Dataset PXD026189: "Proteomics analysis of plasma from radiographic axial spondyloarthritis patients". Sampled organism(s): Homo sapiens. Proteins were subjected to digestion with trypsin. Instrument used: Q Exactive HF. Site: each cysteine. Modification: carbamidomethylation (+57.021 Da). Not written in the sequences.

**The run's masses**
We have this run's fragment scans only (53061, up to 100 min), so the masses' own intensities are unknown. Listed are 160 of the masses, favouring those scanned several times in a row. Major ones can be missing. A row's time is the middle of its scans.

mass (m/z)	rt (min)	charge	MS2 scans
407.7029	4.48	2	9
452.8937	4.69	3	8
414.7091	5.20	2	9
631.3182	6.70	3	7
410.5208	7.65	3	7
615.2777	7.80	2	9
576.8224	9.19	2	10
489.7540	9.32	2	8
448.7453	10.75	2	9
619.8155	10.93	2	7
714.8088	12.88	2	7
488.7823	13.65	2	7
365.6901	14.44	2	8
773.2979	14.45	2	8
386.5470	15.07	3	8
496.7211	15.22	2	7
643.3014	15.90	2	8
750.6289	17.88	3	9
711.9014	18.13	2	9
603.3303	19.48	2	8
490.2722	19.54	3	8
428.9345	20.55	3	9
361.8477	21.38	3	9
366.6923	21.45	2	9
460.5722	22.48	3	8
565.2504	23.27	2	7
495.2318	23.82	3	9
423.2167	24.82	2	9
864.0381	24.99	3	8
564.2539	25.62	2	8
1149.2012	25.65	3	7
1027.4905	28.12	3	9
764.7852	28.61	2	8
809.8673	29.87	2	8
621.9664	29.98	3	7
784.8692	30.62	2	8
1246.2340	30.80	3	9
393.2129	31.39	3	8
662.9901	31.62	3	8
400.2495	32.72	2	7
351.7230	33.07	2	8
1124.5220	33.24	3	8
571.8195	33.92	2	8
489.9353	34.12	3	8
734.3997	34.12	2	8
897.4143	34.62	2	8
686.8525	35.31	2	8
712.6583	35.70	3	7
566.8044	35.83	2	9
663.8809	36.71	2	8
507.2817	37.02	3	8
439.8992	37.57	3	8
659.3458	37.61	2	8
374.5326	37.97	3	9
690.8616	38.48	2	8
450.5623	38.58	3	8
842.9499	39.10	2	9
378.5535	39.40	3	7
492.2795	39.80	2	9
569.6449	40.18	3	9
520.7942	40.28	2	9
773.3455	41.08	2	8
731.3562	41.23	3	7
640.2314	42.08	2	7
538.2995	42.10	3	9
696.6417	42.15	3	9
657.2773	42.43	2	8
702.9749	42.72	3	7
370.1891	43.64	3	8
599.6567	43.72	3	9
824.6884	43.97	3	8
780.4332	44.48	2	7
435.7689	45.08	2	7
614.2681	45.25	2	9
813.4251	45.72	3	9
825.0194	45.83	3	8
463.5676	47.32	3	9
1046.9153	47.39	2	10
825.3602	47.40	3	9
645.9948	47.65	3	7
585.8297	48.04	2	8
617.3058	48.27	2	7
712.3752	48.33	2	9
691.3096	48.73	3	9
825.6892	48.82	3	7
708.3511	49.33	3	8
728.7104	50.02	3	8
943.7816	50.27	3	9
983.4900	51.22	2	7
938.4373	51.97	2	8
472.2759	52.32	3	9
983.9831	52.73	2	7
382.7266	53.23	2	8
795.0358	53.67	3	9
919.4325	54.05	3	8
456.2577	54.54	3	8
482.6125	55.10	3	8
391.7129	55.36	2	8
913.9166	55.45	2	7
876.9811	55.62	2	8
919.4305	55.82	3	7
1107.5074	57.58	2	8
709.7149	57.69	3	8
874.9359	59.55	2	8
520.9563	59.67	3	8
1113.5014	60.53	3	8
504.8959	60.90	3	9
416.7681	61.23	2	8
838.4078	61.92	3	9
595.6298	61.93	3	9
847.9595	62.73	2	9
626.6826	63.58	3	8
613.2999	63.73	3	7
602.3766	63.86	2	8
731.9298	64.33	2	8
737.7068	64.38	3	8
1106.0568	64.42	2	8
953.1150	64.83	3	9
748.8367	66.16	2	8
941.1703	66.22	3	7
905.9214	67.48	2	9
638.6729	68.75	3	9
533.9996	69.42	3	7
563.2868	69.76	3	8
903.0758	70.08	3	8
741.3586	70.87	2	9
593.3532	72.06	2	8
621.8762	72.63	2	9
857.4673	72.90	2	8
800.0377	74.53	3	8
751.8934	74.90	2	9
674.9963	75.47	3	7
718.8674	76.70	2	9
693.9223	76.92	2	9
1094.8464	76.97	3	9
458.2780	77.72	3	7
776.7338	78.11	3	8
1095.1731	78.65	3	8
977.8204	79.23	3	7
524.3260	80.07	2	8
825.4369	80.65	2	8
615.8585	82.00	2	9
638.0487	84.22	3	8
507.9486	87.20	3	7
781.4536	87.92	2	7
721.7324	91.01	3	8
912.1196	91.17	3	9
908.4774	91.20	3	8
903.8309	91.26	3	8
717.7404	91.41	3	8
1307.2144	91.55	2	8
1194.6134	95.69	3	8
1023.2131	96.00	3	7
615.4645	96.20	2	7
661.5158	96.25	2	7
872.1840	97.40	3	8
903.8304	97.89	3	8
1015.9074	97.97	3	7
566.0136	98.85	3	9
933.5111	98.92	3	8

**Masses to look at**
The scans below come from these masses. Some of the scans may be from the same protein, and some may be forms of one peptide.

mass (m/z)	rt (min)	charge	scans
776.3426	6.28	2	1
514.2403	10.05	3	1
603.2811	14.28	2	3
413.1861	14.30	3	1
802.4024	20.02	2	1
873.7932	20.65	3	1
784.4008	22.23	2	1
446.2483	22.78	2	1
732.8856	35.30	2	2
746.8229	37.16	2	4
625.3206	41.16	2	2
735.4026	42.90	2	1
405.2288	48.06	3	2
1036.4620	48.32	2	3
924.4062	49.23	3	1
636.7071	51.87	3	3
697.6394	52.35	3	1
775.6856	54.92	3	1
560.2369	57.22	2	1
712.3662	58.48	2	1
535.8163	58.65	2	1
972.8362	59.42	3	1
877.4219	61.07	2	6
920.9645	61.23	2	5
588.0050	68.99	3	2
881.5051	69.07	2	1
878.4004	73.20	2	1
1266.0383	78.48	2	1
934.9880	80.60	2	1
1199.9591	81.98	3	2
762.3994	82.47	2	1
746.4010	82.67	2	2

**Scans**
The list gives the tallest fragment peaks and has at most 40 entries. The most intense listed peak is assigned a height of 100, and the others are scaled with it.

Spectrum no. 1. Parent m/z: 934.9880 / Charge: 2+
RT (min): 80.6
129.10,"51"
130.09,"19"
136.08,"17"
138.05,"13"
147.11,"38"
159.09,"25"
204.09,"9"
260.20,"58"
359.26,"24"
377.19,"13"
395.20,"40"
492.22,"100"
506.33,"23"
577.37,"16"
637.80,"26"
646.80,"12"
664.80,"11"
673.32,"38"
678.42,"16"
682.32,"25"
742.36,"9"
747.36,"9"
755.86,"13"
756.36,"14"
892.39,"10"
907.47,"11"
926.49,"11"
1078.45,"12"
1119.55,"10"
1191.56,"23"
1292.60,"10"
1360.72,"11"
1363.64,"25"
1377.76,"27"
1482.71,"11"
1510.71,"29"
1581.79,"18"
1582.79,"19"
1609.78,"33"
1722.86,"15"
Labelled peaks:
147.11,y1 +K
260.20,y2 +L
359.26,y3 +V
506.33,y4 +F
577.37,y5 +A
678.42,y6 +T
1377.76,y12
377.19,b3 +YGR
492.22,b4 +N(+0.98)
892.39,b8
1191.56,b10 +WL
1292.60,b11 +T
646.80,b11++
1363.64,b12 +A
682.32,b12++
1510.71,b13 +F
755.86,b13++
1609.78,b14 +V
1722.86,b15 +L
129.10,y1-H2O
130.09,y1-NH3
1360.72,y12-NH3
637.80,b11-H2O++
673.32,b12-H2O++
1482.71,a13
1581.79,a14
136.08,Y immonium
159.09,W immonium
756.36,b13++ iso1
1582.79,a14 iso1
Match: YGRN(+0.98)QGNTWLTAFVLK (prob. 95%)

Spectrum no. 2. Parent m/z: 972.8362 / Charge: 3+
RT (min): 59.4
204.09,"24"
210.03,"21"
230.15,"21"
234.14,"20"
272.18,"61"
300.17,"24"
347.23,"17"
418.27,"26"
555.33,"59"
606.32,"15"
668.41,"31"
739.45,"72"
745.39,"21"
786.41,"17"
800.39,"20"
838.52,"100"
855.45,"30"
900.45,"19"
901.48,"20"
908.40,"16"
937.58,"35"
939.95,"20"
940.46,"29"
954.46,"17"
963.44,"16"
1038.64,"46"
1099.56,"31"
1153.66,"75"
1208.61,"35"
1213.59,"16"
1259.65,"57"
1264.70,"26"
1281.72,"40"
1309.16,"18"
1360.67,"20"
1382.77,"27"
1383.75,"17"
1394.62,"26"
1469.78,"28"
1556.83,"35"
Labelled peaks:
234.14,y2 +SK
347.23,y3 +L
418.27,y4 +A
555.33,y5 +H
668.41,y6 +L
739.45,y7 +A
838.52,y8 +V
937.58,y9 +V
1038.64,y10 +T
1153.66,y11 +D
1281.72,y12 +Q
1382.77,y13 +T
1469.78,y14 +S
1556.83,y15 +S
1309.16,y25++
300.17,b2 +WI
786.41,b6
900.45,b7 +N
1099.56,b9 +AQ
1213.59,b11 +GG
1360.67,b12 +F
1264.70,y12-NH3
954.46,b8-NH3
272.18,a2
230.15,int TK
Match: WITKQQ(+0.98)NAQGGFSSTQDTVVALHALSK (prob. 45%) or WITKQ(+0.98)QNAQGGFSSTQDTVVALHALSK (prob. 45%) or WITKQQN(+0.98)AQGGFSSTQDTVVALHALSK (prob. 5%)

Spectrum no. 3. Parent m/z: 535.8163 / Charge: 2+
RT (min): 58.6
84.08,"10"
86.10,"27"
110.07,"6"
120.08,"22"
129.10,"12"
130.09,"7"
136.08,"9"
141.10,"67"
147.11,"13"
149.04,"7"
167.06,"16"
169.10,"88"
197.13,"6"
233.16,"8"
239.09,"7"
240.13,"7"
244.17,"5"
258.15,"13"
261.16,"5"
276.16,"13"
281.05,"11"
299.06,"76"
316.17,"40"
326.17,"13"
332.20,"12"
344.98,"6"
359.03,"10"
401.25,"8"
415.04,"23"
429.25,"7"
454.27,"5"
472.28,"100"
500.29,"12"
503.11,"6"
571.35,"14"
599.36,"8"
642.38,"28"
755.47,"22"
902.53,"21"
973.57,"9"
Labelled peaks:
147.11,y1 +K
276.16,y2 +E
472.28,y4 +PV
571.35,y5 +V
642.38,y6 +A
755.47,y7 +L
902.53,y8 +F
973.57,y9 +A
169.10,b2 +PA
316.17,b3 +F
429.25,b4 +L
500.29,b5 +A
599.36,b6 +V
129.10,y1-H2O
130.09,y1-NH3
258.15,y2-H2O
454.27,y4-H2O
141.10,a2
401.25,a4
197.13,int VP
233.16,int FL-CO
261.16,int FL
326.17,int PVE
332.20,int AFL
84.08,K-NH3 immonium
86.10,L/I immonium
120.08,F immonium
Match: PAFLAVPVEK (prob. 99%)

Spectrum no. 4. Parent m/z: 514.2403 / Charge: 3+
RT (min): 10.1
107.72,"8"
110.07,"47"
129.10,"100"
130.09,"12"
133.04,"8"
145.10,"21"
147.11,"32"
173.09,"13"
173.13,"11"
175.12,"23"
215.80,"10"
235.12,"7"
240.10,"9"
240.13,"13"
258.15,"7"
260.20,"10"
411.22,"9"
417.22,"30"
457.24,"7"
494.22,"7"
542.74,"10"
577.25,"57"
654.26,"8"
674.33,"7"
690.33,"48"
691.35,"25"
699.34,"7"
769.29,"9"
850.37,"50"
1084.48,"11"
Labelled peaks:
175.12,y1 +R
417.22,y4 +ANG
577.25,y5 +C
690.33,y6 +I
850.37,y7 +C
494.22,y8++ +H
1084.48,y9 +P
542.74,y9++
258.15,b2 +KE
457.24,b4 +QA
691.35,b6 +PH
240.13,b2-H2O
674.33,b6-NH3
235.12,int PH
110.07,H immonium
133.04,C(cam) immonium
Match: KEQAPHCICANGR (prob. 99%)

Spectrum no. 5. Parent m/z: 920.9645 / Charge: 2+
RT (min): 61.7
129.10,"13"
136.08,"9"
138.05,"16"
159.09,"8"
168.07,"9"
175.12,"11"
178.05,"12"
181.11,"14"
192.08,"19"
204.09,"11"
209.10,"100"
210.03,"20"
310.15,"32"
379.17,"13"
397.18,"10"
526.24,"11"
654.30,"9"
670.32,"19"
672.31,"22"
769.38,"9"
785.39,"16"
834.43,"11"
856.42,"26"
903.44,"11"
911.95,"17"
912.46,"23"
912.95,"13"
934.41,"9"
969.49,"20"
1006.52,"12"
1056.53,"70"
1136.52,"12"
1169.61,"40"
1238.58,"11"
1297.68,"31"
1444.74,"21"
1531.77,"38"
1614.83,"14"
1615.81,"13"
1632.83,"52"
Labelled peaks:
175.12,y1 +R
670.32,y6
769.38,y7 +V
856.42,y8 +S
969.49,y9 +L
1056.53,y10 +S
1169.61,y11 +I
1297.68,y12 +Q
1444.74,y13 +F
1531.77,y14 +S
1632.83,y15 +T
209.10,b2 +AH
310.15,b3 +T
397.18,b4 +S
672.31,b6 +FQ
785.39,b7 +I
1614.83,y15-H2O
1615.81,y15-NH3
379.17,b4-H2O
526.24,b5-H2O
654.30,b6-H2O
181.11,a2
911.95,parent-H2O++
912.46,parent-NH3++
136.08,Y immonium
Match: AHTSFQISLSVSYTGSR (prob. 99%)

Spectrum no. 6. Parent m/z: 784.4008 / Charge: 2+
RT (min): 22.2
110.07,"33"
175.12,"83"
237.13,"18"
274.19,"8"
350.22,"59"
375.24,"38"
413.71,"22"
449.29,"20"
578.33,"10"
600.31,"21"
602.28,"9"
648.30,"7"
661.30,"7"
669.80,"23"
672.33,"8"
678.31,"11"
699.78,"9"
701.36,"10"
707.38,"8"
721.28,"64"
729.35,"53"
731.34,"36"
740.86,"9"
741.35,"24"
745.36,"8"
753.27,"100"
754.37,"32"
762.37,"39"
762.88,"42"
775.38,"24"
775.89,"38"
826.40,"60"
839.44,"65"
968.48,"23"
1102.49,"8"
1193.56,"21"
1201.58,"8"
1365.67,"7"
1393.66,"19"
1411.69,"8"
Labelled peaks:
175.12,y1 +R
274.19,y2 +V
375.24,y3 +T
839.44,y7
968.48,y8 +E
678.31,y11++ +HVE(+21.98)
350.22,b3 +LVH
449.29,b4 +V
600.31,b5 +E(+21.98)
729.35,b6 +E
826.40,b7 +P
413.71,b7++
1193.56,b10 +HTE
1393.66,b12 +TV
1102.49,y9-NH3
669.80,y11-NH3++
701.36,a6
1365.67,a12
775.38,parent-H2O++
775.89,parent-NH3++
237.13,int VH
110.07,H immonium
Match: LVHVEEPHTETVR + a sodium ion in place of a proton (+21.982 Da) (site open) (prob. 90%)

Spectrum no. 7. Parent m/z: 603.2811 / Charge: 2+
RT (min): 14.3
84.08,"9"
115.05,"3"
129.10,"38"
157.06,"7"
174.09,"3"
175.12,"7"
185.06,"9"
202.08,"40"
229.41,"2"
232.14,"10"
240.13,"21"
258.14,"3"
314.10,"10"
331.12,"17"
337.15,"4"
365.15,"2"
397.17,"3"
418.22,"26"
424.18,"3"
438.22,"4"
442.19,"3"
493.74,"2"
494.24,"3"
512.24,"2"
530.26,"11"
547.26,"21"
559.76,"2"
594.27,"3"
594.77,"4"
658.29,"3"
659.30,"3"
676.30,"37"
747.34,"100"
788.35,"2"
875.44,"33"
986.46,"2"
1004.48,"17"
Labelled peaks:
175.12,y1 +R
232.14,y2 +G
418.22,y3 +W
547.26,y4 +E
676.30,y5 +E
747.34,y6 +A
875.44,y7 +K
438.22,y7++
1004.48,y8 +E
559.76,y9++ +N
202.08,b2 +SN
331.12,b3 +E
530.26,b5 +KA
659.30,b6 +E
788.35,b7 +E
658.29,y5-H2O
986.46,y8-H2O
493.74,y8-H2O++
185.06,b2-NH3
314.10,b3-NH3
442.19,b4-NH3
512.24,b5-H2O
174.09,a2
594.27,parent-H2O++
594.77,parent-NH3++
240.13,int EK-H2O
258.14,int EK
84.08,K-NH3 immonium
494.24,y8-H2O++ iso1
Match: SNEKAEEWGR (prob. 99%)

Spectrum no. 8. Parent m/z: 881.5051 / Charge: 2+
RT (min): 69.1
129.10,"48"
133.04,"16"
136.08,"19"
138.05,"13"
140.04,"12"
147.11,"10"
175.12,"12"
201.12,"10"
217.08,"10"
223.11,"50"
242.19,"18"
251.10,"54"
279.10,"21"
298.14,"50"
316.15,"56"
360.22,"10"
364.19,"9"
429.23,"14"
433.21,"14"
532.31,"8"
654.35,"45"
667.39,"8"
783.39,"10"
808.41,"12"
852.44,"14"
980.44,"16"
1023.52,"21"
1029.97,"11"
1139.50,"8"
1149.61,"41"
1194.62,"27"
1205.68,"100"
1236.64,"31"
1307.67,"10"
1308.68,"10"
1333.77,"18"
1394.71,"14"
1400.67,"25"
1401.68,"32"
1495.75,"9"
Labelled peaks:
147.11,y1 +K
654.35,y6
783.39,y7 +E
1205.68,y11
1333.77,y12 +K
667.39,y12++
217.08,b2 +DT
316.15,b3 +V
429.23,b4 +I
129.10,y1-H2O
298.14,b3-H2O
Match: DTVIKPLLVEPE(-18.01)GLEK (prob. 20%) or DTVIKPLLVEPEGLE(-18.01)K (prob. 20%)

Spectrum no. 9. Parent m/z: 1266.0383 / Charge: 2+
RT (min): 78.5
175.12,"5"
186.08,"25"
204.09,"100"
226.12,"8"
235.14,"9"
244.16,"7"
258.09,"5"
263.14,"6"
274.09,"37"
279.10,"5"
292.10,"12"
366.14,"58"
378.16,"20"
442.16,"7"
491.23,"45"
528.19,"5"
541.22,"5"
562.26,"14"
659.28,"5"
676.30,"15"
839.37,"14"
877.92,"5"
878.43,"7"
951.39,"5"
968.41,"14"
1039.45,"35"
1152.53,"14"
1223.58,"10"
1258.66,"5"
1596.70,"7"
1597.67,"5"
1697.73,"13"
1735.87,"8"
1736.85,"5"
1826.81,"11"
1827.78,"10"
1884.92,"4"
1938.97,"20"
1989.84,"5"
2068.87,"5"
Labelled peaks: no assignments
Match: no confident match

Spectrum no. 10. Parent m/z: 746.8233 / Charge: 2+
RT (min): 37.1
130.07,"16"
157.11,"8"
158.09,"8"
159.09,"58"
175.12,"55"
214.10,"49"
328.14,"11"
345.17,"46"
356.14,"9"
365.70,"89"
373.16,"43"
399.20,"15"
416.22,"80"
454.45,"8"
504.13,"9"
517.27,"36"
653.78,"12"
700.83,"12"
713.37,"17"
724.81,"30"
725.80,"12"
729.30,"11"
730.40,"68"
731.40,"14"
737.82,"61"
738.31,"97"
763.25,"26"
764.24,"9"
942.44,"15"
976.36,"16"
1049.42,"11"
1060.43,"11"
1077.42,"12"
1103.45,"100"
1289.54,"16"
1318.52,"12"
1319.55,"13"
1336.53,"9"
Labelled peaks:
175.12,y1 +R
416.22,y4 +PGS
517.27,y5 +T
730.40,y7 +GR
365.70,y7++
653.78,y11++
373.16,b2 +WW
763.25,b5 +CN(+0.98)D
976.36,b7 +GR
1077.42,b8 +T
1318.52,b11 +PGS
157.11,y1-H2O
158.09,y1-NH3
399.20,y4-NH3
713.37,y7-NH3
942.44,y9-H2O
1103.45,y10-NH3
1289.54,y11-NH3
345.17,a2
1049.42,a8
737.82,parent-H2O++
738.31,parent-NH3++
159.09,W immonium
Match: WWCN(+0.98)DGRTPGSR (prob. 90%)

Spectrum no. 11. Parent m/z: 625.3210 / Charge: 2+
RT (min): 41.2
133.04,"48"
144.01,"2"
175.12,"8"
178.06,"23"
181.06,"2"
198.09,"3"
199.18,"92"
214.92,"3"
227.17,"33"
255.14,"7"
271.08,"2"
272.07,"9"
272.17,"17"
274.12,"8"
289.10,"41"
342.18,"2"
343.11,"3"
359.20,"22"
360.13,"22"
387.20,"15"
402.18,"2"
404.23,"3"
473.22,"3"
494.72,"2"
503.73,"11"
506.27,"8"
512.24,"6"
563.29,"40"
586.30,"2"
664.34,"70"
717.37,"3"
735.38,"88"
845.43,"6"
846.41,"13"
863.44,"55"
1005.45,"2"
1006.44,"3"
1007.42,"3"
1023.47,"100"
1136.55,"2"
Labelled peaks:
175.12,y1 +R
272.17,y2 +P
359.20,y3 +S
506.27,y4 +F
563.29,y5 +G
664.34,y6 +T
735.38,y7 +A
863.44,y8 +Q
1023.47,y9 +C
512.24,y9++
1136.55,y10 +I
227.17,b2 +LI
387.20,b3 +C
586.30,b5 +QA
255.14,y2-NH3
342.18,y3-NH3
717.37,y7-H2O
845.43,y8-H2O
846.41,y8-NH3
1005.45,y9-H2O
1006.44,y9-NH3
199.18,a2
274.12,int IC
289.10,int CQ
360.13,int CQA
402.18,int ICQ
473.22,int ICQA
133.04,C(cam) immonium
Match: LICQATGFSPR (prob. 99%)

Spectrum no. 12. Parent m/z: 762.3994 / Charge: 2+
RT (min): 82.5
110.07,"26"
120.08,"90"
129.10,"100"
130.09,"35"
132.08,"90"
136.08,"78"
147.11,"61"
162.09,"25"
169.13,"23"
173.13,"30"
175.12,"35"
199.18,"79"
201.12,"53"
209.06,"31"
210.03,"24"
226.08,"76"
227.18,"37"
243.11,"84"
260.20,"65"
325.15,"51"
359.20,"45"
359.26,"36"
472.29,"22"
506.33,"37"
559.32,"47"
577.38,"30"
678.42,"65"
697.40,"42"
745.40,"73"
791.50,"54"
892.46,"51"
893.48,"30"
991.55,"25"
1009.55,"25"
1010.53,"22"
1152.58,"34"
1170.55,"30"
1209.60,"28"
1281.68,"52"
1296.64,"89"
Relative to scan 1, the neutral mass is about 345.18 Da lighter. Recurring here: scan 1's y1, y2, y3, y4 and y6.
Labelled peaks:
147.11,y1 +K
260.20,y2 +L
359.26,y3 +V
506.33,y4 +F
678.42,y6 +TA
791.50,y7 +L
1281.68,y11
243.11,b2 +NQ
129.10,y1-H2O
130.09,y1-NH3
226.08,b2-NH3
120.08,F immonium
Match: NQGNTW(+31.99)LTAFVLK (prob. 85%)

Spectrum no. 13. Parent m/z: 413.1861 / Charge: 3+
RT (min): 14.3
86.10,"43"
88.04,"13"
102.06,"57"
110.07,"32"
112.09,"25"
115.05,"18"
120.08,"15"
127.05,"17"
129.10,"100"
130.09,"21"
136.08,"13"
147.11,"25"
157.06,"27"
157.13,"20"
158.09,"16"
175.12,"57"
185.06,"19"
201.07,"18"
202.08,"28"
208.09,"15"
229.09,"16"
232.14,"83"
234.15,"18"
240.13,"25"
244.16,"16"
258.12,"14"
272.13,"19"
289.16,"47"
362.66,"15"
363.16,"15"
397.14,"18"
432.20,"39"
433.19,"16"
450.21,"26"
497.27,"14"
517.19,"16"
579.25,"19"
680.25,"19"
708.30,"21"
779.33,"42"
Against scan 7, this peptide measures about 31.99 Da heavier. Shared peaks include scan 7's b2, y1 and y2. Moved by the same mass: scan 7's y3 to 450.21, y4 to 579.25, y5 to 708.30, y6 to 779.33.
Labelled peaks:
175.12,y1 +R
232.14,y2 +G
450.21,y3 +W(+31.99)
579.25,y4 +E
708.30,y5 +E
779.33,y6 +A
202.08,b2 +SN
158.09,y1-NH3
432.20,y3-H2O
433.19,y3-NH3
185.06,b2-NH3
102.06,E immonium
112.09,R-NH3 immonium
Match: SNEKAEEW(+31.99)GR (prob. 90%)

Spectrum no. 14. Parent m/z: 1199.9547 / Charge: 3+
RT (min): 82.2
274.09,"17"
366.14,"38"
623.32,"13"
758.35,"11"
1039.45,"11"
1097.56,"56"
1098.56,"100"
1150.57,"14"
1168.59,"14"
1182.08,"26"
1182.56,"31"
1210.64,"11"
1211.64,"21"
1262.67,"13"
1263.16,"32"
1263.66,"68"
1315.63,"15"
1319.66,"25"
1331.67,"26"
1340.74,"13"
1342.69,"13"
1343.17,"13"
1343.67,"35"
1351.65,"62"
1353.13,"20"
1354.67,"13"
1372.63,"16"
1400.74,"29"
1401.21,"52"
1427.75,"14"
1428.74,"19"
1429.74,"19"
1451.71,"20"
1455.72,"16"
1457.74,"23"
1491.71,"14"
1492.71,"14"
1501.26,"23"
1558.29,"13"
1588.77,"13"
Labelled peaks:
1168.59,y10
1354.67,y12 +GE
1455.72,y13 +T
1182.08,y21++
1351.65,y24++ +PEL
1451.71,y26++ +SL
1501.26,y27++ +V
1319.66,y24-CH4SO++
1343.17,y24-NH3++
1492.71,y27-NH3++
1343.67,y24-NH3++ iso1
Match: LLLQQVSLPELPGEYSM(+15.99)KVTGEGCVYLQTSLK as its M+1 isotope (prob. 40%) or LLLQQ(+0.98)VSLPELPGEYSM(+15.99)KVTGEGCVYLQTSLK (prob. 10%) or LLLQ(+0.98)QVSLPELPGEYSM(+15.99)KVTGEGCVYLQTSLK (prob. 10%)

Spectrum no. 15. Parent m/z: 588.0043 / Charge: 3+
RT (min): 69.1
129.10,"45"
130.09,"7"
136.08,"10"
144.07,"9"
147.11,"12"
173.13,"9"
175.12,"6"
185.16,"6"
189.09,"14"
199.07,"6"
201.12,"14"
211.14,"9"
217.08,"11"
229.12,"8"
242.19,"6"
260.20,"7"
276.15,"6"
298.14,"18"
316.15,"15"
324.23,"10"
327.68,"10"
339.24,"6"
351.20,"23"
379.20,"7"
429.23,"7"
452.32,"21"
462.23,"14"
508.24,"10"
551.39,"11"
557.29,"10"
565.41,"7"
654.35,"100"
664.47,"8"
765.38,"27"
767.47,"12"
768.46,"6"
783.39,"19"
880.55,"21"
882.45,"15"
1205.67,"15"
Labelled peaks:
147.11,y1 +K
276.15,y2 +E
557.29,y5 +E(-18.01)GL
654.35,y6 +P
327.68,y6++
783.39,y7 +E
882.45,y8 +V
1205.67,y11 +PLL
217.08,b2 +DT
316.15,b3 +V
429.23,b4 +I
880.55,b8
129.10,y1-H2O
130.09,y1-NH3
765.38,y7-H2O
199.07,b2-H2O
298.14,b3-H2O
189.09,a2
173.13,int TV-CO
201.12,int TV
211.14,int PL
229.12,int VE
242.19,int IK
324.23,int PLL
339.24,int IKP
379.20,int PE(-18.01)GL
452.32,int IKPL
508.24,int PE(-18.01)GLE
Match: DTVIKPLLVEPE(-18.01)GLEK (prob. 80%)

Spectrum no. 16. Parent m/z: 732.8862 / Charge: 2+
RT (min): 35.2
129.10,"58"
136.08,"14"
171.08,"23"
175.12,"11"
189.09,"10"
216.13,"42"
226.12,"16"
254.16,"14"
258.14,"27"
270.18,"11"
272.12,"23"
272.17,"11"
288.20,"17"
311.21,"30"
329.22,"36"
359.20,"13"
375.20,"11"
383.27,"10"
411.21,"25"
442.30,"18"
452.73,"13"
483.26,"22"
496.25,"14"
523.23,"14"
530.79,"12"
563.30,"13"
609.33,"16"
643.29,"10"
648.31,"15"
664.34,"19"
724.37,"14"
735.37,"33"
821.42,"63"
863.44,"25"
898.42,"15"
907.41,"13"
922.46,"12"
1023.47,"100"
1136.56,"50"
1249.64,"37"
Against scan 11, this peptide measures about 215.13 Da heavier. Shared peaks include scan 11's y2, y3, y5, y6, y7, y8, y9 and y10. Moved by the same mass: scan 11's b2 to 442.30 (b4 here).
Labelled peaks:
175.12,y1 +R
272.17,y2 +P
359.20,y3 +S
563.30,y5 +GF
664.34,y6 +T
735.37,y7 +A
863.44,y8 +Q
1023.47,y9 +C
1136.56,y10 +I
1249.64,y11 +L
216.13,b2 +SK
329.22,b3 +L
442.30,b4 +I
254.16,y2-H2O
311.21,b3-H2O
724.37,parent-NH3++
Match: SKLICQATGFSPR (prob. 99%)

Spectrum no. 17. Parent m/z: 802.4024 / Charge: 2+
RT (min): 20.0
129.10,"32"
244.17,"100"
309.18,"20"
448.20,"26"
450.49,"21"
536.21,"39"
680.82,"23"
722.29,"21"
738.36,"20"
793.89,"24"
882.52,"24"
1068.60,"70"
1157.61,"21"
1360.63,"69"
Labelled peaks:
244.17,y2 +PK
882.52,y7
1068.60,y8 +W
536.21,b5
722.29,b6 +W
1360.63,b11
680.82,b11++
129.10,y1-H2O
793.89,parent-NH3++
Match: DN(-17.03)SVHWERPQKPK (prob. 35%)

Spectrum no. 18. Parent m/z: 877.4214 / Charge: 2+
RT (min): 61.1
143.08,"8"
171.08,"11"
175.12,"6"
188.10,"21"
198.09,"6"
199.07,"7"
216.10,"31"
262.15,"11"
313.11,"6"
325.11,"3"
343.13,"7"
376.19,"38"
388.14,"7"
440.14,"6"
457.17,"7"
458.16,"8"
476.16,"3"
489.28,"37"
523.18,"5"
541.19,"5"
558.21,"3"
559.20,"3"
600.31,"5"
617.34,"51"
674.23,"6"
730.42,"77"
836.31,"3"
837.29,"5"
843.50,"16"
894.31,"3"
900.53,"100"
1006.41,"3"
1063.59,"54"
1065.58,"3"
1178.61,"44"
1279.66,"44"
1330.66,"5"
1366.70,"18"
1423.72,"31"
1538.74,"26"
Labelled peaks:
175.12,y1 +R
262.15,y2 +S
376.19,y3 +N
489.28,y4 +I
617.34,y5 +Q
730.42,y6 +L
843.50,y7 +I
900.53,y8 +G
1063.59,y9 +Y
1178.61,y10 +D
1279.66,y11 +T
1366.70,y12 +S
1423.72,y13 +G
1538.74,y14 +D
216.10,b2 +NT
388.14,b4 +DG
600.31,y5-NH3
198.09,b2-H2O
199.07,b2-NH3
313.11,b3-H2O
457.17,b5-H2O
458.16,b5-NH3
558.21,b6-H2O
559.20,b6-NH3
674.23,b7-NH3
836.31,b8-H2O
837.29,b8-NH3
894.31,b9-NH3
1006.41,b10-H2O
188.10,a2
Match: NTDGSTDYGILQINSR (prob. 99%)

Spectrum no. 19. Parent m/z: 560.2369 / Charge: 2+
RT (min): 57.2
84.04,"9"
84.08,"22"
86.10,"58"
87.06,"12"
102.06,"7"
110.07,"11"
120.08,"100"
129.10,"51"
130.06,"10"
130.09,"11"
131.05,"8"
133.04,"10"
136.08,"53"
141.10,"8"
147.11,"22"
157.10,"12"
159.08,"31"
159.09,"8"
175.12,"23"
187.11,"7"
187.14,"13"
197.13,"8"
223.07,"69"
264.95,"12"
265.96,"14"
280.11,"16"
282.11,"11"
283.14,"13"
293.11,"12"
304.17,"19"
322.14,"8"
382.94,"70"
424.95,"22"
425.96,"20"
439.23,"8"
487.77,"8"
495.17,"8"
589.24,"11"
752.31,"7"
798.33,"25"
Labelled peaks:
223.07,y2 +M(+15.99)G
322.14,y3 +V
157.10,b2 +VG
304.17,b3 +F
798.33,b7
159.08,y2-CH4SO
589.24,y6-CH4SO
752.31,y7-CH4SO
129.10,a2
495.17,int YESD
84.04,E-H2O immonium
102.06,E immonium
120.08,F immonium
136.08,Y immonium
Match: VGFYESDVM(+15.99)G (prob. 55%)

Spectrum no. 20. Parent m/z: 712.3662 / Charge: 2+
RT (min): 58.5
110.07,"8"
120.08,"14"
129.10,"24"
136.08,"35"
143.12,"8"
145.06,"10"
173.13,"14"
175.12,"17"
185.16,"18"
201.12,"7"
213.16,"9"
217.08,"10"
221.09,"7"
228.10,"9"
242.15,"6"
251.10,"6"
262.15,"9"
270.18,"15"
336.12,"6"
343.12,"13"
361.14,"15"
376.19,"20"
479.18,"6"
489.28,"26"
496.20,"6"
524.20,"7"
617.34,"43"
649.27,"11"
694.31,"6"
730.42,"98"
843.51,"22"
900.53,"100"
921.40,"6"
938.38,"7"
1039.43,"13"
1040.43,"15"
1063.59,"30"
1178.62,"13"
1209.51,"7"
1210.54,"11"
Against scan 18, the neutral mass is about 330.11 Da lighter. Recurring here: scan 18's y3, y4, y5, y6, y7, y8, y9 and y10.
Labelled peaks:
175.12,y1 +R
262.15,y2 +S
376.19,y3 +N
489.28,y4 +I
617.34,y5 +Q
730.42,y6 +L
843.51,y7 +I
900.53,y8 +G
1063.59,y9 +Y
1178.62,y10 +D
145.06,b2 +GS
361.14,b4 +TD
524.20,b5 +Y
694.31,b7 +GI
228.10,b3-H2O
343.12,b4-H2O
496.20,a5
217.08,int TD
221.09,int YG
242.15,int LQ
336.12,int DYG
136.08,Y immonium
Match: GSTDYGILQINSR (prob. 99%)

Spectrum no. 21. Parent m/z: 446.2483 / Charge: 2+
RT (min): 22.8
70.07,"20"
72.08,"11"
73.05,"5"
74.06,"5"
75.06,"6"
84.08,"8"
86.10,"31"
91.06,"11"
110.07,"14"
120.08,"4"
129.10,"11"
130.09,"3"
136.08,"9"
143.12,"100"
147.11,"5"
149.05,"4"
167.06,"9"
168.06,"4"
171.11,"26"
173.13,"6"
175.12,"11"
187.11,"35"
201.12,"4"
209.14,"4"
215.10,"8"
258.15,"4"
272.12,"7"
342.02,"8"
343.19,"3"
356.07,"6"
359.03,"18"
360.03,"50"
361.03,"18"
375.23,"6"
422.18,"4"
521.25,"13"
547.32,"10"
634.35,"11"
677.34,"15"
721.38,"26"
Labelled peaks:
175.12,y1 +R
375.23,y3 +SL
547.32,y5 +TA
634.35,y6 +S
721.38,y7 +S
171.11,b2 +GI
258.15,b3 +S
143.12,a2
173.13,int IS-CO
201.12,int IS
74.06,T immonium
86.10,L/I immonium
Match: GISSTASLR (prob. 98%)

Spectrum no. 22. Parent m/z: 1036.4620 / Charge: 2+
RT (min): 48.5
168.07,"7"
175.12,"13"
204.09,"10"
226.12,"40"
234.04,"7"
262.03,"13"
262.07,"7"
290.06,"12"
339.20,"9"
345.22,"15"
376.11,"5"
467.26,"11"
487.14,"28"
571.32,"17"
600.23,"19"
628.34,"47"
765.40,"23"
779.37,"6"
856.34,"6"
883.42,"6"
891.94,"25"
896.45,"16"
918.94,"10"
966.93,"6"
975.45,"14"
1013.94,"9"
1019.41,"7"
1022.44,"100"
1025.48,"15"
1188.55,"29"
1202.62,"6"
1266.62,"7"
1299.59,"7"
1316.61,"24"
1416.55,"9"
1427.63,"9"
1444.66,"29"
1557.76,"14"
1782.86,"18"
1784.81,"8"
Labelled peaks: no assignments
Match: not identified

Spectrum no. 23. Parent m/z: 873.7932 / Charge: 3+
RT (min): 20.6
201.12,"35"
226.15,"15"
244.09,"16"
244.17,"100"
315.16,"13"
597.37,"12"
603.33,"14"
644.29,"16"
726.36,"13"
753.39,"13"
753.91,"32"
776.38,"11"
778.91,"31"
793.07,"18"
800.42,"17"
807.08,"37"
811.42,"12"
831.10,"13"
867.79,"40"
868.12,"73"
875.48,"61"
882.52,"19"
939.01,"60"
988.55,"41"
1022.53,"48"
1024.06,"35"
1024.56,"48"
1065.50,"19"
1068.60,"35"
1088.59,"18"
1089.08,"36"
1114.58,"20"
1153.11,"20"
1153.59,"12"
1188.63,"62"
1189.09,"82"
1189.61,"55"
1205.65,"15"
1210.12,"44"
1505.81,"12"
Labelled peaks:
244.17,y2 +PK
597.37,y5 +PQK
882.52,y7 +ER
1068.60,y8 +W
1205.65,y9 +H
603.33,y9++
1505.81,y12 +NSV
753.39,y12++
939.01,y15++ +KKD
988.55,y16++ +V
1024.06,y17++ +A
1088.59,y18++ +E
1153.11,y19++ +E
1210.12,y20++ +N
807.08,y20+++
201.12,b2 +SL
315.16,b3 +N
644.29,b6 +EEA
1114.58,b10
1188.63,b20++
226.15,y2-H2O
867.79,parent-H2O+++
868.12,parent-NH3+++
244.09,int NE
1024.56,y17++ iso1
1089.08,y18++ iso1
Match: SLNEEAVKKDNSVHWERPQKPK (prob. 99%)

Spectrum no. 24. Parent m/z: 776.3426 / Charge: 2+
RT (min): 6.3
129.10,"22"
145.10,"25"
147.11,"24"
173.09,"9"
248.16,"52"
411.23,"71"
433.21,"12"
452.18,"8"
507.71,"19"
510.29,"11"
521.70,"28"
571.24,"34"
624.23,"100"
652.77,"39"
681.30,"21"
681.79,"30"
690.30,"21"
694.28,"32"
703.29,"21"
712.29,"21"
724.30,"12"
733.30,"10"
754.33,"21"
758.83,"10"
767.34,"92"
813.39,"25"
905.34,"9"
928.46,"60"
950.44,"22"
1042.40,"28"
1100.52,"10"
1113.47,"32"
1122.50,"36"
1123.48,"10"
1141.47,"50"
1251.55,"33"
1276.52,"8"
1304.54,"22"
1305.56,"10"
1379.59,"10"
Labelled peaks:
147.11,y1 +K
248.16,y2 +T
411.23,y3 +Y
510.29,y4 +V
928.46,y8
1122.50,y10 +GD(+21.98)
1251.55,y11 +E
1379.59,y12 +Q
690.30,y12++
173.09,b2 +TA
624.23,b6
905.34,b9 +HGS
1042.40,b10 +H
521.70,b10++
1141.47,b11 +V
571.24,b11++
1304.54,b12 +Y
652.77,b12++
703.29,b13++ +T
129.10,y1-H2O
681.30,y12-H2O++
681.79,y12-NH3++
694.28,b13-H2O++
145.10,a2
1113.47,a11
767.34,parent-H2O++
Match: TAQEGDHGSHVYTK with a sodium ion in place of a proton (+21.982 Da) (unlocalised) (prob. 90%)

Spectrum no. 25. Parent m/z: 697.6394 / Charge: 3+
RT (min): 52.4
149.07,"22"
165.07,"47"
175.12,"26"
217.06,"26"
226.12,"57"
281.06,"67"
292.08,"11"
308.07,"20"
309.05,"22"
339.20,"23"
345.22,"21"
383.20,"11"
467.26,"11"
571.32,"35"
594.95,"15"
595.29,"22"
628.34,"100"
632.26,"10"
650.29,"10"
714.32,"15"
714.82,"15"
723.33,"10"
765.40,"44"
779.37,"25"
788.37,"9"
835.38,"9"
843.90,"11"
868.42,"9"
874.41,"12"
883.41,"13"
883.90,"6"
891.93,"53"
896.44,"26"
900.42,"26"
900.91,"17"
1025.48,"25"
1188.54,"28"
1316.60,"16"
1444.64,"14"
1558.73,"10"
Labelled peaks:
175.12,y1 +R
345.22,y3 +GL
571.32,y5 +PE
628.34,y6 +G
765.40,y7 +H
383.20,y7++
896.44,y8 +M
1025.48,y9 +E
1188.54,y10 +Y
1316.60,y11 +Q
1444.64,y12 +Q
779.37,y13++ +L
891.93,y15++ +PQ
594.95,y15+++
308.07,b2 +M(+15.99)C
650.29,y11-NH3++
714.32,y12-NH3++
883.41,y15-NH3++
226.12,int PQ
339.20,int PQL
467.26,int PQLQ
595.29,y15+++ iso1
714.82,y12-NH3++ iso1
Match: M(+15.99)CPQLQQYEMHGPEGLR as its M+1 isotope (prob. 45%) or M(+15.99)CPQ(+0.98)LQQYEMHGPEGLR (prob. 25%) or M(+15.99)CPQLQ(+0.98)QYEMHGPEGLR (prob. 10%) or MCP(+15.99)Q(+0.98)LQQYEMHGPEGLR (prob. 10%)

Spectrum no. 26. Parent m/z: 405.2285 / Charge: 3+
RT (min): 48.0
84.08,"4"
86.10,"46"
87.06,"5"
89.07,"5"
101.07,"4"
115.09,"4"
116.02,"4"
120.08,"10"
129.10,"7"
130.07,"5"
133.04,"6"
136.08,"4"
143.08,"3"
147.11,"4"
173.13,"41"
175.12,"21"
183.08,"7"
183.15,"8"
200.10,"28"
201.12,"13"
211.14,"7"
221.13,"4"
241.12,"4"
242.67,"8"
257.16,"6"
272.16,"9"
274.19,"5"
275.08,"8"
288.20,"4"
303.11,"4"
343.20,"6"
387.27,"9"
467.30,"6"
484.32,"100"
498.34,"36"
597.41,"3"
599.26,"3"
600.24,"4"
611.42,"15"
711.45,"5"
Labelled peaks:
175.12,y1 +R
274.19,y2 +V
387.27,y3 +I
484.32,y4 +P
242.67,y4++
597.41,y5 +L
711.45,y6 +N
201.12,b2 +TV
272.16,b3 +A
343.20,b4 +A
257.16,y2-NH3
467.30,y4-NH3
599.26,b6-H2O
600.24,b6-NH3
173.13,a2
115.09,int AA-CO
143.08,int AA
183.15,int LP-CO
211.14,int LP
275.08,int CN
303.11,int AAC
86.10,L/I immonium
87.06,N immonium
133.04,C(cam) immonium
Match: TVAACNLPIVR (prob. 99%)

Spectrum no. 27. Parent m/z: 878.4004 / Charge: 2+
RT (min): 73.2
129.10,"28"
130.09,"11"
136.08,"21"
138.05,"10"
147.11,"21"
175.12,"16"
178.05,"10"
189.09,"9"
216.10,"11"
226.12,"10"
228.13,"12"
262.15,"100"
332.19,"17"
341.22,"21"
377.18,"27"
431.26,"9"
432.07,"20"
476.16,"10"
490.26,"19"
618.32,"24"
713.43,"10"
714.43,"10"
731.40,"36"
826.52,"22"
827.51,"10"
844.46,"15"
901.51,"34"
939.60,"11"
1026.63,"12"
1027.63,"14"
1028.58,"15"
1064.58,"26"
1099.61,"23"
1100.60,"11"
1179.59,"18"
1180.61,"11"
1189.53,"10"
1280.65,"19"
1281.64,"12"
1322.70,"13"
Labelled peaks:
175.12,y1 +R
262.15,y2 +S
377.18,y3 +N(+0.98)
490.26,y4 +I
618.32,y5 +Q
731.40,y6 +L
901.51,y8 +GI
1064.58,y9 +Y
1179.59,y10 +D
1280.65,y11 +T
476.16,b5
189.09,a2
136.08,Y immonium
Match: N(+0.98)TDGSTDYGILQIN(+0.98)SR (prob. 60%)

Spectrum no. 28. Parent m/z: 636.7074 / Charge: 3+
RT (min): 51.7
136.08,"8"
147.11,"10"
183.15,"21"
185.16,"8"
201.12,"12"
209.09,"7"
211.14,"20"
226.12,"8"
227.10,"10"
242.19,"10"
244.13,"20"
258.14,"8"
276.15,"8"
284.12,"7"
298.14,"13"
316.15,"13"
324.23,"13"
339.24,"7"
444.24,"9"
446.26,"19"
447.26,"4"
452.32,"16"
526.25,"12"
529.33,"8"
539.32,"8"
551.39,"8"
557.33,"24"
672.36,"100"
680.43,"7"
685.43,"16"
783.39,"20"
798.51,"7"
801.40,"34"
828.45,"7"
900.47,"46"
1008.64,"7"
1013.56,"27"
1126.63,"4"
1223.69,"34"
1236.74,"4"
Labelled peaks:
147.11,y1 +K
276.15,y2 +E
446.26,y4 +GL
672.36,y6 +PE
801.40,y7 +E
900.47,y8 +V
1013.56,y9 +L
1126.63,y10 +L
1223.69,y11 +P
244.13,b2 +KD
444.24,b4 +TV
557.33,b5 +I
685.43,b6 +K
1008.64,b9 +PLL
1236.74,b11 +VE
258.14,y2-H2O
783.39,y7-H2O
226.12,b2-H2O
227.10,b2-NH3
539.32,b5-H2O
529.33,a5
183.15,int PL-CO
201.12,int TV
211.14,int PL
242.19,int IK
284.12,int PEG
298.14,int DTV-H2O
316.15,int DTV
324.23,int PLL
339.24,int IKP
452.32,int IKPL
526.25,int PEGLE
Match: KDTVIKPLLVEPEGLEK (prob. 99%)

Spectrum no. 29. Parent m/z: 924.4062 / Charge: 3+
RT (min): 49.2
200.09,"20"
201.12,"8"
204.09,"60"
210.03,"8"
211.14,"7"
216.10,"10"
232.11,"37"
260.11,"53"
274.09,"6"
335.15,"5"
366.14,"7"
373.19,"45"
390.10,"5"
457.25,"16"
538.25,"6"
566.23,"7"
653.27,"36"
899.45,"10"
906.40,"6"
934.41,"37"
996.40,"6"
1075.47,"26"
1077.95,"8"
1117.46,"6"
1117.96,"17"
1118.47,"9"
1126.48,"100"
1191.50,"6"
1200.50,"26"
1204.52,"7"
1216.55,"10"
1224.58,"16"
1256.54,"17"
Labelled peaks:
335.15,y2 +CR
1118.47,y8
996.40,y17++
1077.95,y18++ +Y
1126.48,y19++ +P
1256.54,y21++ +LF
260.11,b2 +CV
373.19,b3 +L
1117.46,y19-H2O++
1117.96,y19-NH3++
1191.50,y20-NH3++
232.11,a2
Match: CVLFPYGGCQGN(+0.98)GNKFYSEKECR (prob. 50%) or CVLFPYGGCQ(+0.98)GNGNKFYSEKECR (prob. 20%) or CVLFPYGGCQGNGN(+0.98)KFYSEKECR (prob. 20%)

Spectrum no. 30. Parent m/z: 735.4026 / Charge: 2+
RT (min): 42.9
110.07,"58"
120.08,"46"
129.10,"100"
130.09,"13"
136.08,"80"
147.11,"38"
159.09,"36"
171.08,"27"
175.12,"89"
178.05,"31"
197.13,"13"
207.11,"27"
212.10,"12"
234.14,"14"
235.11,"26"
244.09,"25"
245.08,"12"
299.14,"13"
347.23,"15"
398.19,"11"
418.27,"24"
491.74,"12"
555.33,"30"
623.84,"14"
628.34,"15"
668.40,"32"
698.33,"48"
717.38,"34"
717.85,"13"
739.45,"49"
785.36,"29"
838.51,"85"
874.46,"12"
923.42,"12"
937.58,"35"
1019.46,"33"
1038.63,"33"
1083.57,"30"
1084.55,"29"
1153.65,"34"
Labelled peaks:
147.11,y1 +K
234.14,y2 +S
347.23,y3 +L
418.27,y4 +A
555.33,y5 +H
668.40,y6 +L
739.45,y7 +A
838.51,y8 +V
937.58,y9 +V
1038.63,y10 +T
1153.65,y11 +D
129.10,y1-H2O
130.09,y1-NH3
171.08,b2-H2O
299.14,b3-H2O
785.36,b8-NH3
244.09,int QD
110.07,H immonium
Match: STQDTVVALHALSK (prob. 99%)

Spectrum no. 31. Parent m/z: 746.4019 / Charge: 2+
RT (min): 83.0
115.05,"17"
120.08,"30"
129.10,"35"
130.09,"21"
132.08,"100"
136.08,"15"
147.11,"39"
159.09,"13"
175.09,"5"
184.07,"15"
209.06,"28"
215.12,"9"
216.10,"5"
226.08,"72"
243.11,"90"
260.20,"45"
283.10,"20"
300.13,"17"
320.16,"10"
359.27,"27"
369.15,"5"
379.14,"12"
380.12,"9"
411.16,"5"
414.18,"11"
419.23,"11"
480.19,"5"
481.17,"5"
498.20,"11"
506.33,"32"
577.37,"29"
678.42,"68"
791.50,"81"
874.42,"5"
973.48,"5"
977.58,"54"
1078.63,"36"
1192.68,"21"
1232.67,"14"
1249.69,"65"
Compared with scan 12, this peptide measures about 32.00 Da lighter. The peaks in common include scan 12's b2, y1, y2, y3, y4, y6 and y7. Shifted by that mass: scan 12's y11 to 1249.69.
Labelled peaks:
147.11,y1 +K
260.20,y2 +L
359.27,y3 +V
506.33,y4 +F
577.37,y5 +A
678.42,y6 +T
791.50,y7 +L
977.58,y8 +W
1078.63,y9 +T
1192.68,y10 +N
1249.69,y11 +G
243.11,b2 +NQ
300.13,b3 +G
414.18,b4 +N
129.10,y1-H2O
130.09,y1-NH3
1232.67,y11-NH3
226.08,b2-NH3
283.10,b3-NH3
498.20,b5-NH3
215.12,a2
216.10,int NT
320.16,int TAF
419.23,int TAFV
120.08,F immonium
159.09,W immonium
Match: NQGNTWLTAFVLK (prob. 99%)

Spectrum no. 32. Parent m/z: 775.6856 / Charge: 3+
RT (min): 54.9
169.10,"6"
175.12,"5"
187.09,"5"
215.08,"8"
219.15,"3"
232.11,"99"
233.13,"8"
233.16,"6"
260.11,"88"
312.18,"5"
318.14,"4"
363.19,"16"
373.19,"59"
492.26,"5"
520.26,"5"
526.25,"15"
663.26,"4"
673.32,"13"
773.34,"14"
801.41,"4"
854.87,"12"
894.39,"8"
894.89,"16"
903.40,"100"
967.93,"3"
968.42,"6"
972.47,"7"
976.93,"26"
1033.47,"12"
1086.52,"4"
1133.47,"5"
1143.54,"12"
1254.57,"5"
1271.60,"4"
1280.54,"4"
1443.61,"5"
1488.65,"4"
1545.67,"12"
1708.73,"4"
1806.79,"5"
Labelled peaks:
363.19,y3 +SEK
526.25,y4 +Y
673.32,y5 +F
801.41,y6 +K
972.47,y8 +GN
1086.52,y9 +N
1143.54,y10 +G
1271.60,y11 +Q
1488.65,y13 +GC
1545.67,y14 +G
773.34,y14++
1708.73,y15 +Y
854.87,y15++
903.40,y16++ +P
976.93,y17++ +F
1033.47,y18++ +L
260.11,b2 +CV
373.19,b3 +L
520.26,b4 +F
1254.57,y11-NH3
894.39,y16-H2O++
894.89,y16-NH3++
967.93,y17-H2O++
968.42,y17-NH3++
232.11,a2
492.26,a4
318.14,int PYG
663.26,int PYGGCQ
Match: CVLFPYGGCQGNGNKFYSEK (prob. 99%)

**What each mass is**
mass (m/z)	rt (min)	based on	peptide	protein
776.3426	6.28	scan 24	TAQEGDHGSHVYTK with a sodium ion in place of a proton (+21.982 Da) (unlocalised)	A2M
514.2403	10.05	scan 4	KEQAPHCICANGR	A2M
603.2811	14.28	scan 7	SNEKAEEWGR	SAA4
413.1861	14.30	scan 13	SNEKAEEW(+31.99)GR	SAA4
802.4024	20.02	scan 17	DN(-17.03)SVHWERPQKPK (only a guess)	A2M, if the peptide is right
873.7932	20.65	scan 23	SLNEEAVKKDNSVHWERPQKPK	A2M
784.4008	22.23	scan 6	LVHVEEPHTETVR with a sodium ion in place of a proton (+21.982 Da) (unlocalised)	A2M
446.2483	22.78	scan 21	GISSTASLR	A2M (or a close relative)
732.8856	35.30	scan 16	SKLICQATGFSPR	IGHM (or a close relative)
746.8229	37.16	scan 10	WWCN(+0.98)DGRTPGSR	LYZ of Gallus gallus, a contaminant
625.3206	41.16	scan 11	LICQATGFSPR	IGHM (or a close relative)
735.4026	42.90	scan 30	STQDTVVALHALSK	A2M
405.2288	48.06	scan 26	TVAACNLPIVR	AMBP
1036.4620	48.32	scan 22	unknown	-
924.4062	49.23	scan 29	CVLFPYGGCQGN(+0.98)GNKFYSEKECR (site uncertain)	AMBP
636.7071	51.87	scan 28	KDTVIKPLLVEPEGLEK	A2M
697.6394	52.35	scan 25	M(+15.99)CPQLQQYEMHGPEGLR as its M+1 isotope (modification uncertain)	A2M
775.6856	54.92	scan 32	CVLFPYGGCQGNGNKFYSEK	AMBP
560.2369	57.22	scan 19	VGFYESDVM(+15.99)G (uncertain)	A2M, if the peptide is right
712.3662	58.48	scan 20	GSTDYGILQINSR	LYZ of Gallus gallus, a contaminant
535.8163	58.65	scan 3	PAFLAVPVEK	A2M
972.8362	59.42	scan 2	WITKQQ(+0.98)NAQGGFSSTQDTVVALHALSK (site uncertain)	A2M
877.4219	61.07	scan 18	NTDGSTDYGILQINSR	LYZ of Gallus gallus, a contaminant
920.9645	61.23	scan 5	AHTSFQISLSVSYTGSR	A2M
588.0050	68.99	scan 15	DTVIKPLLVEPE(-18.01)GLEK (uncertain)	A2M, if the peptide is right
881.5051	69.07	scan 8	DTVIKPLLVEPE(-18.01)GLEK (only a guess)	A2M, if the peptide is right
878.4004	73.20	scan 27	N(+0.98)TDGSTDYGILQIN(+0.98)SR (uncertain)	LYZ of Gallus gallus, a contaminant, if the peptide is right
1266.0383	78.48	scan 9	unknown	-
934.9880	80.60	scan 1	YGRN(+0.98)QGNTWLTAFVLK	A2M (or a close relative)
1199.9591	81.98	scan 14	LLLQQVSLPELPGEYSM(+15.99)KVTGEGCVYLQTSLK as its M+1 isotope (only a guess)	A2M, if the peptide is right
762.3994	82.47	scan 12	NQGNTW(+31.99)LTAFVLK	A2M (or a close relative)
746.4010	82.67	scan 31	NQGNTWLTAFVLK	A2M (or a close relative)

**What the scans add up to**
- Scans 1, 2, 3, 4, 5, 6, 12, 21, 23, 24, 25, 28, 30 and 31: 13 peptides of Alpha-2-macroglobulin (A2M, P01023). These scans cover residues 688-704, 720-732, 779-787, 832-853, 896-912, 1032-1047, 1134-1147, 1169-1190, 1237-1263 and 1357-1373 of its 1474 residues. 3 of the peptides could also come from a close relative. Scans 8, 14, 15, 17 and 19 may belong here too.
- Scans 10, 18 and 20: 3 peptides of Lysozyme C (LYZ, P00698, Gallus gallus), a common contaminant. These scans cover residues 64-91 of its 147 residues. Scan 27 may belong here too.
- Scans 11 and 16: 2 peptides of Immunoglobulin heavy constant mu (IGHM, P01871). These scans cover residues 130-142 of its 474 residues. Each could also come from a close relative.
- Scans 26, 29 and 32: 3 peptides of Protein AMBP (AMBP, P02760). These scans cover residues 283-293 and 312-334 of its 352 residues.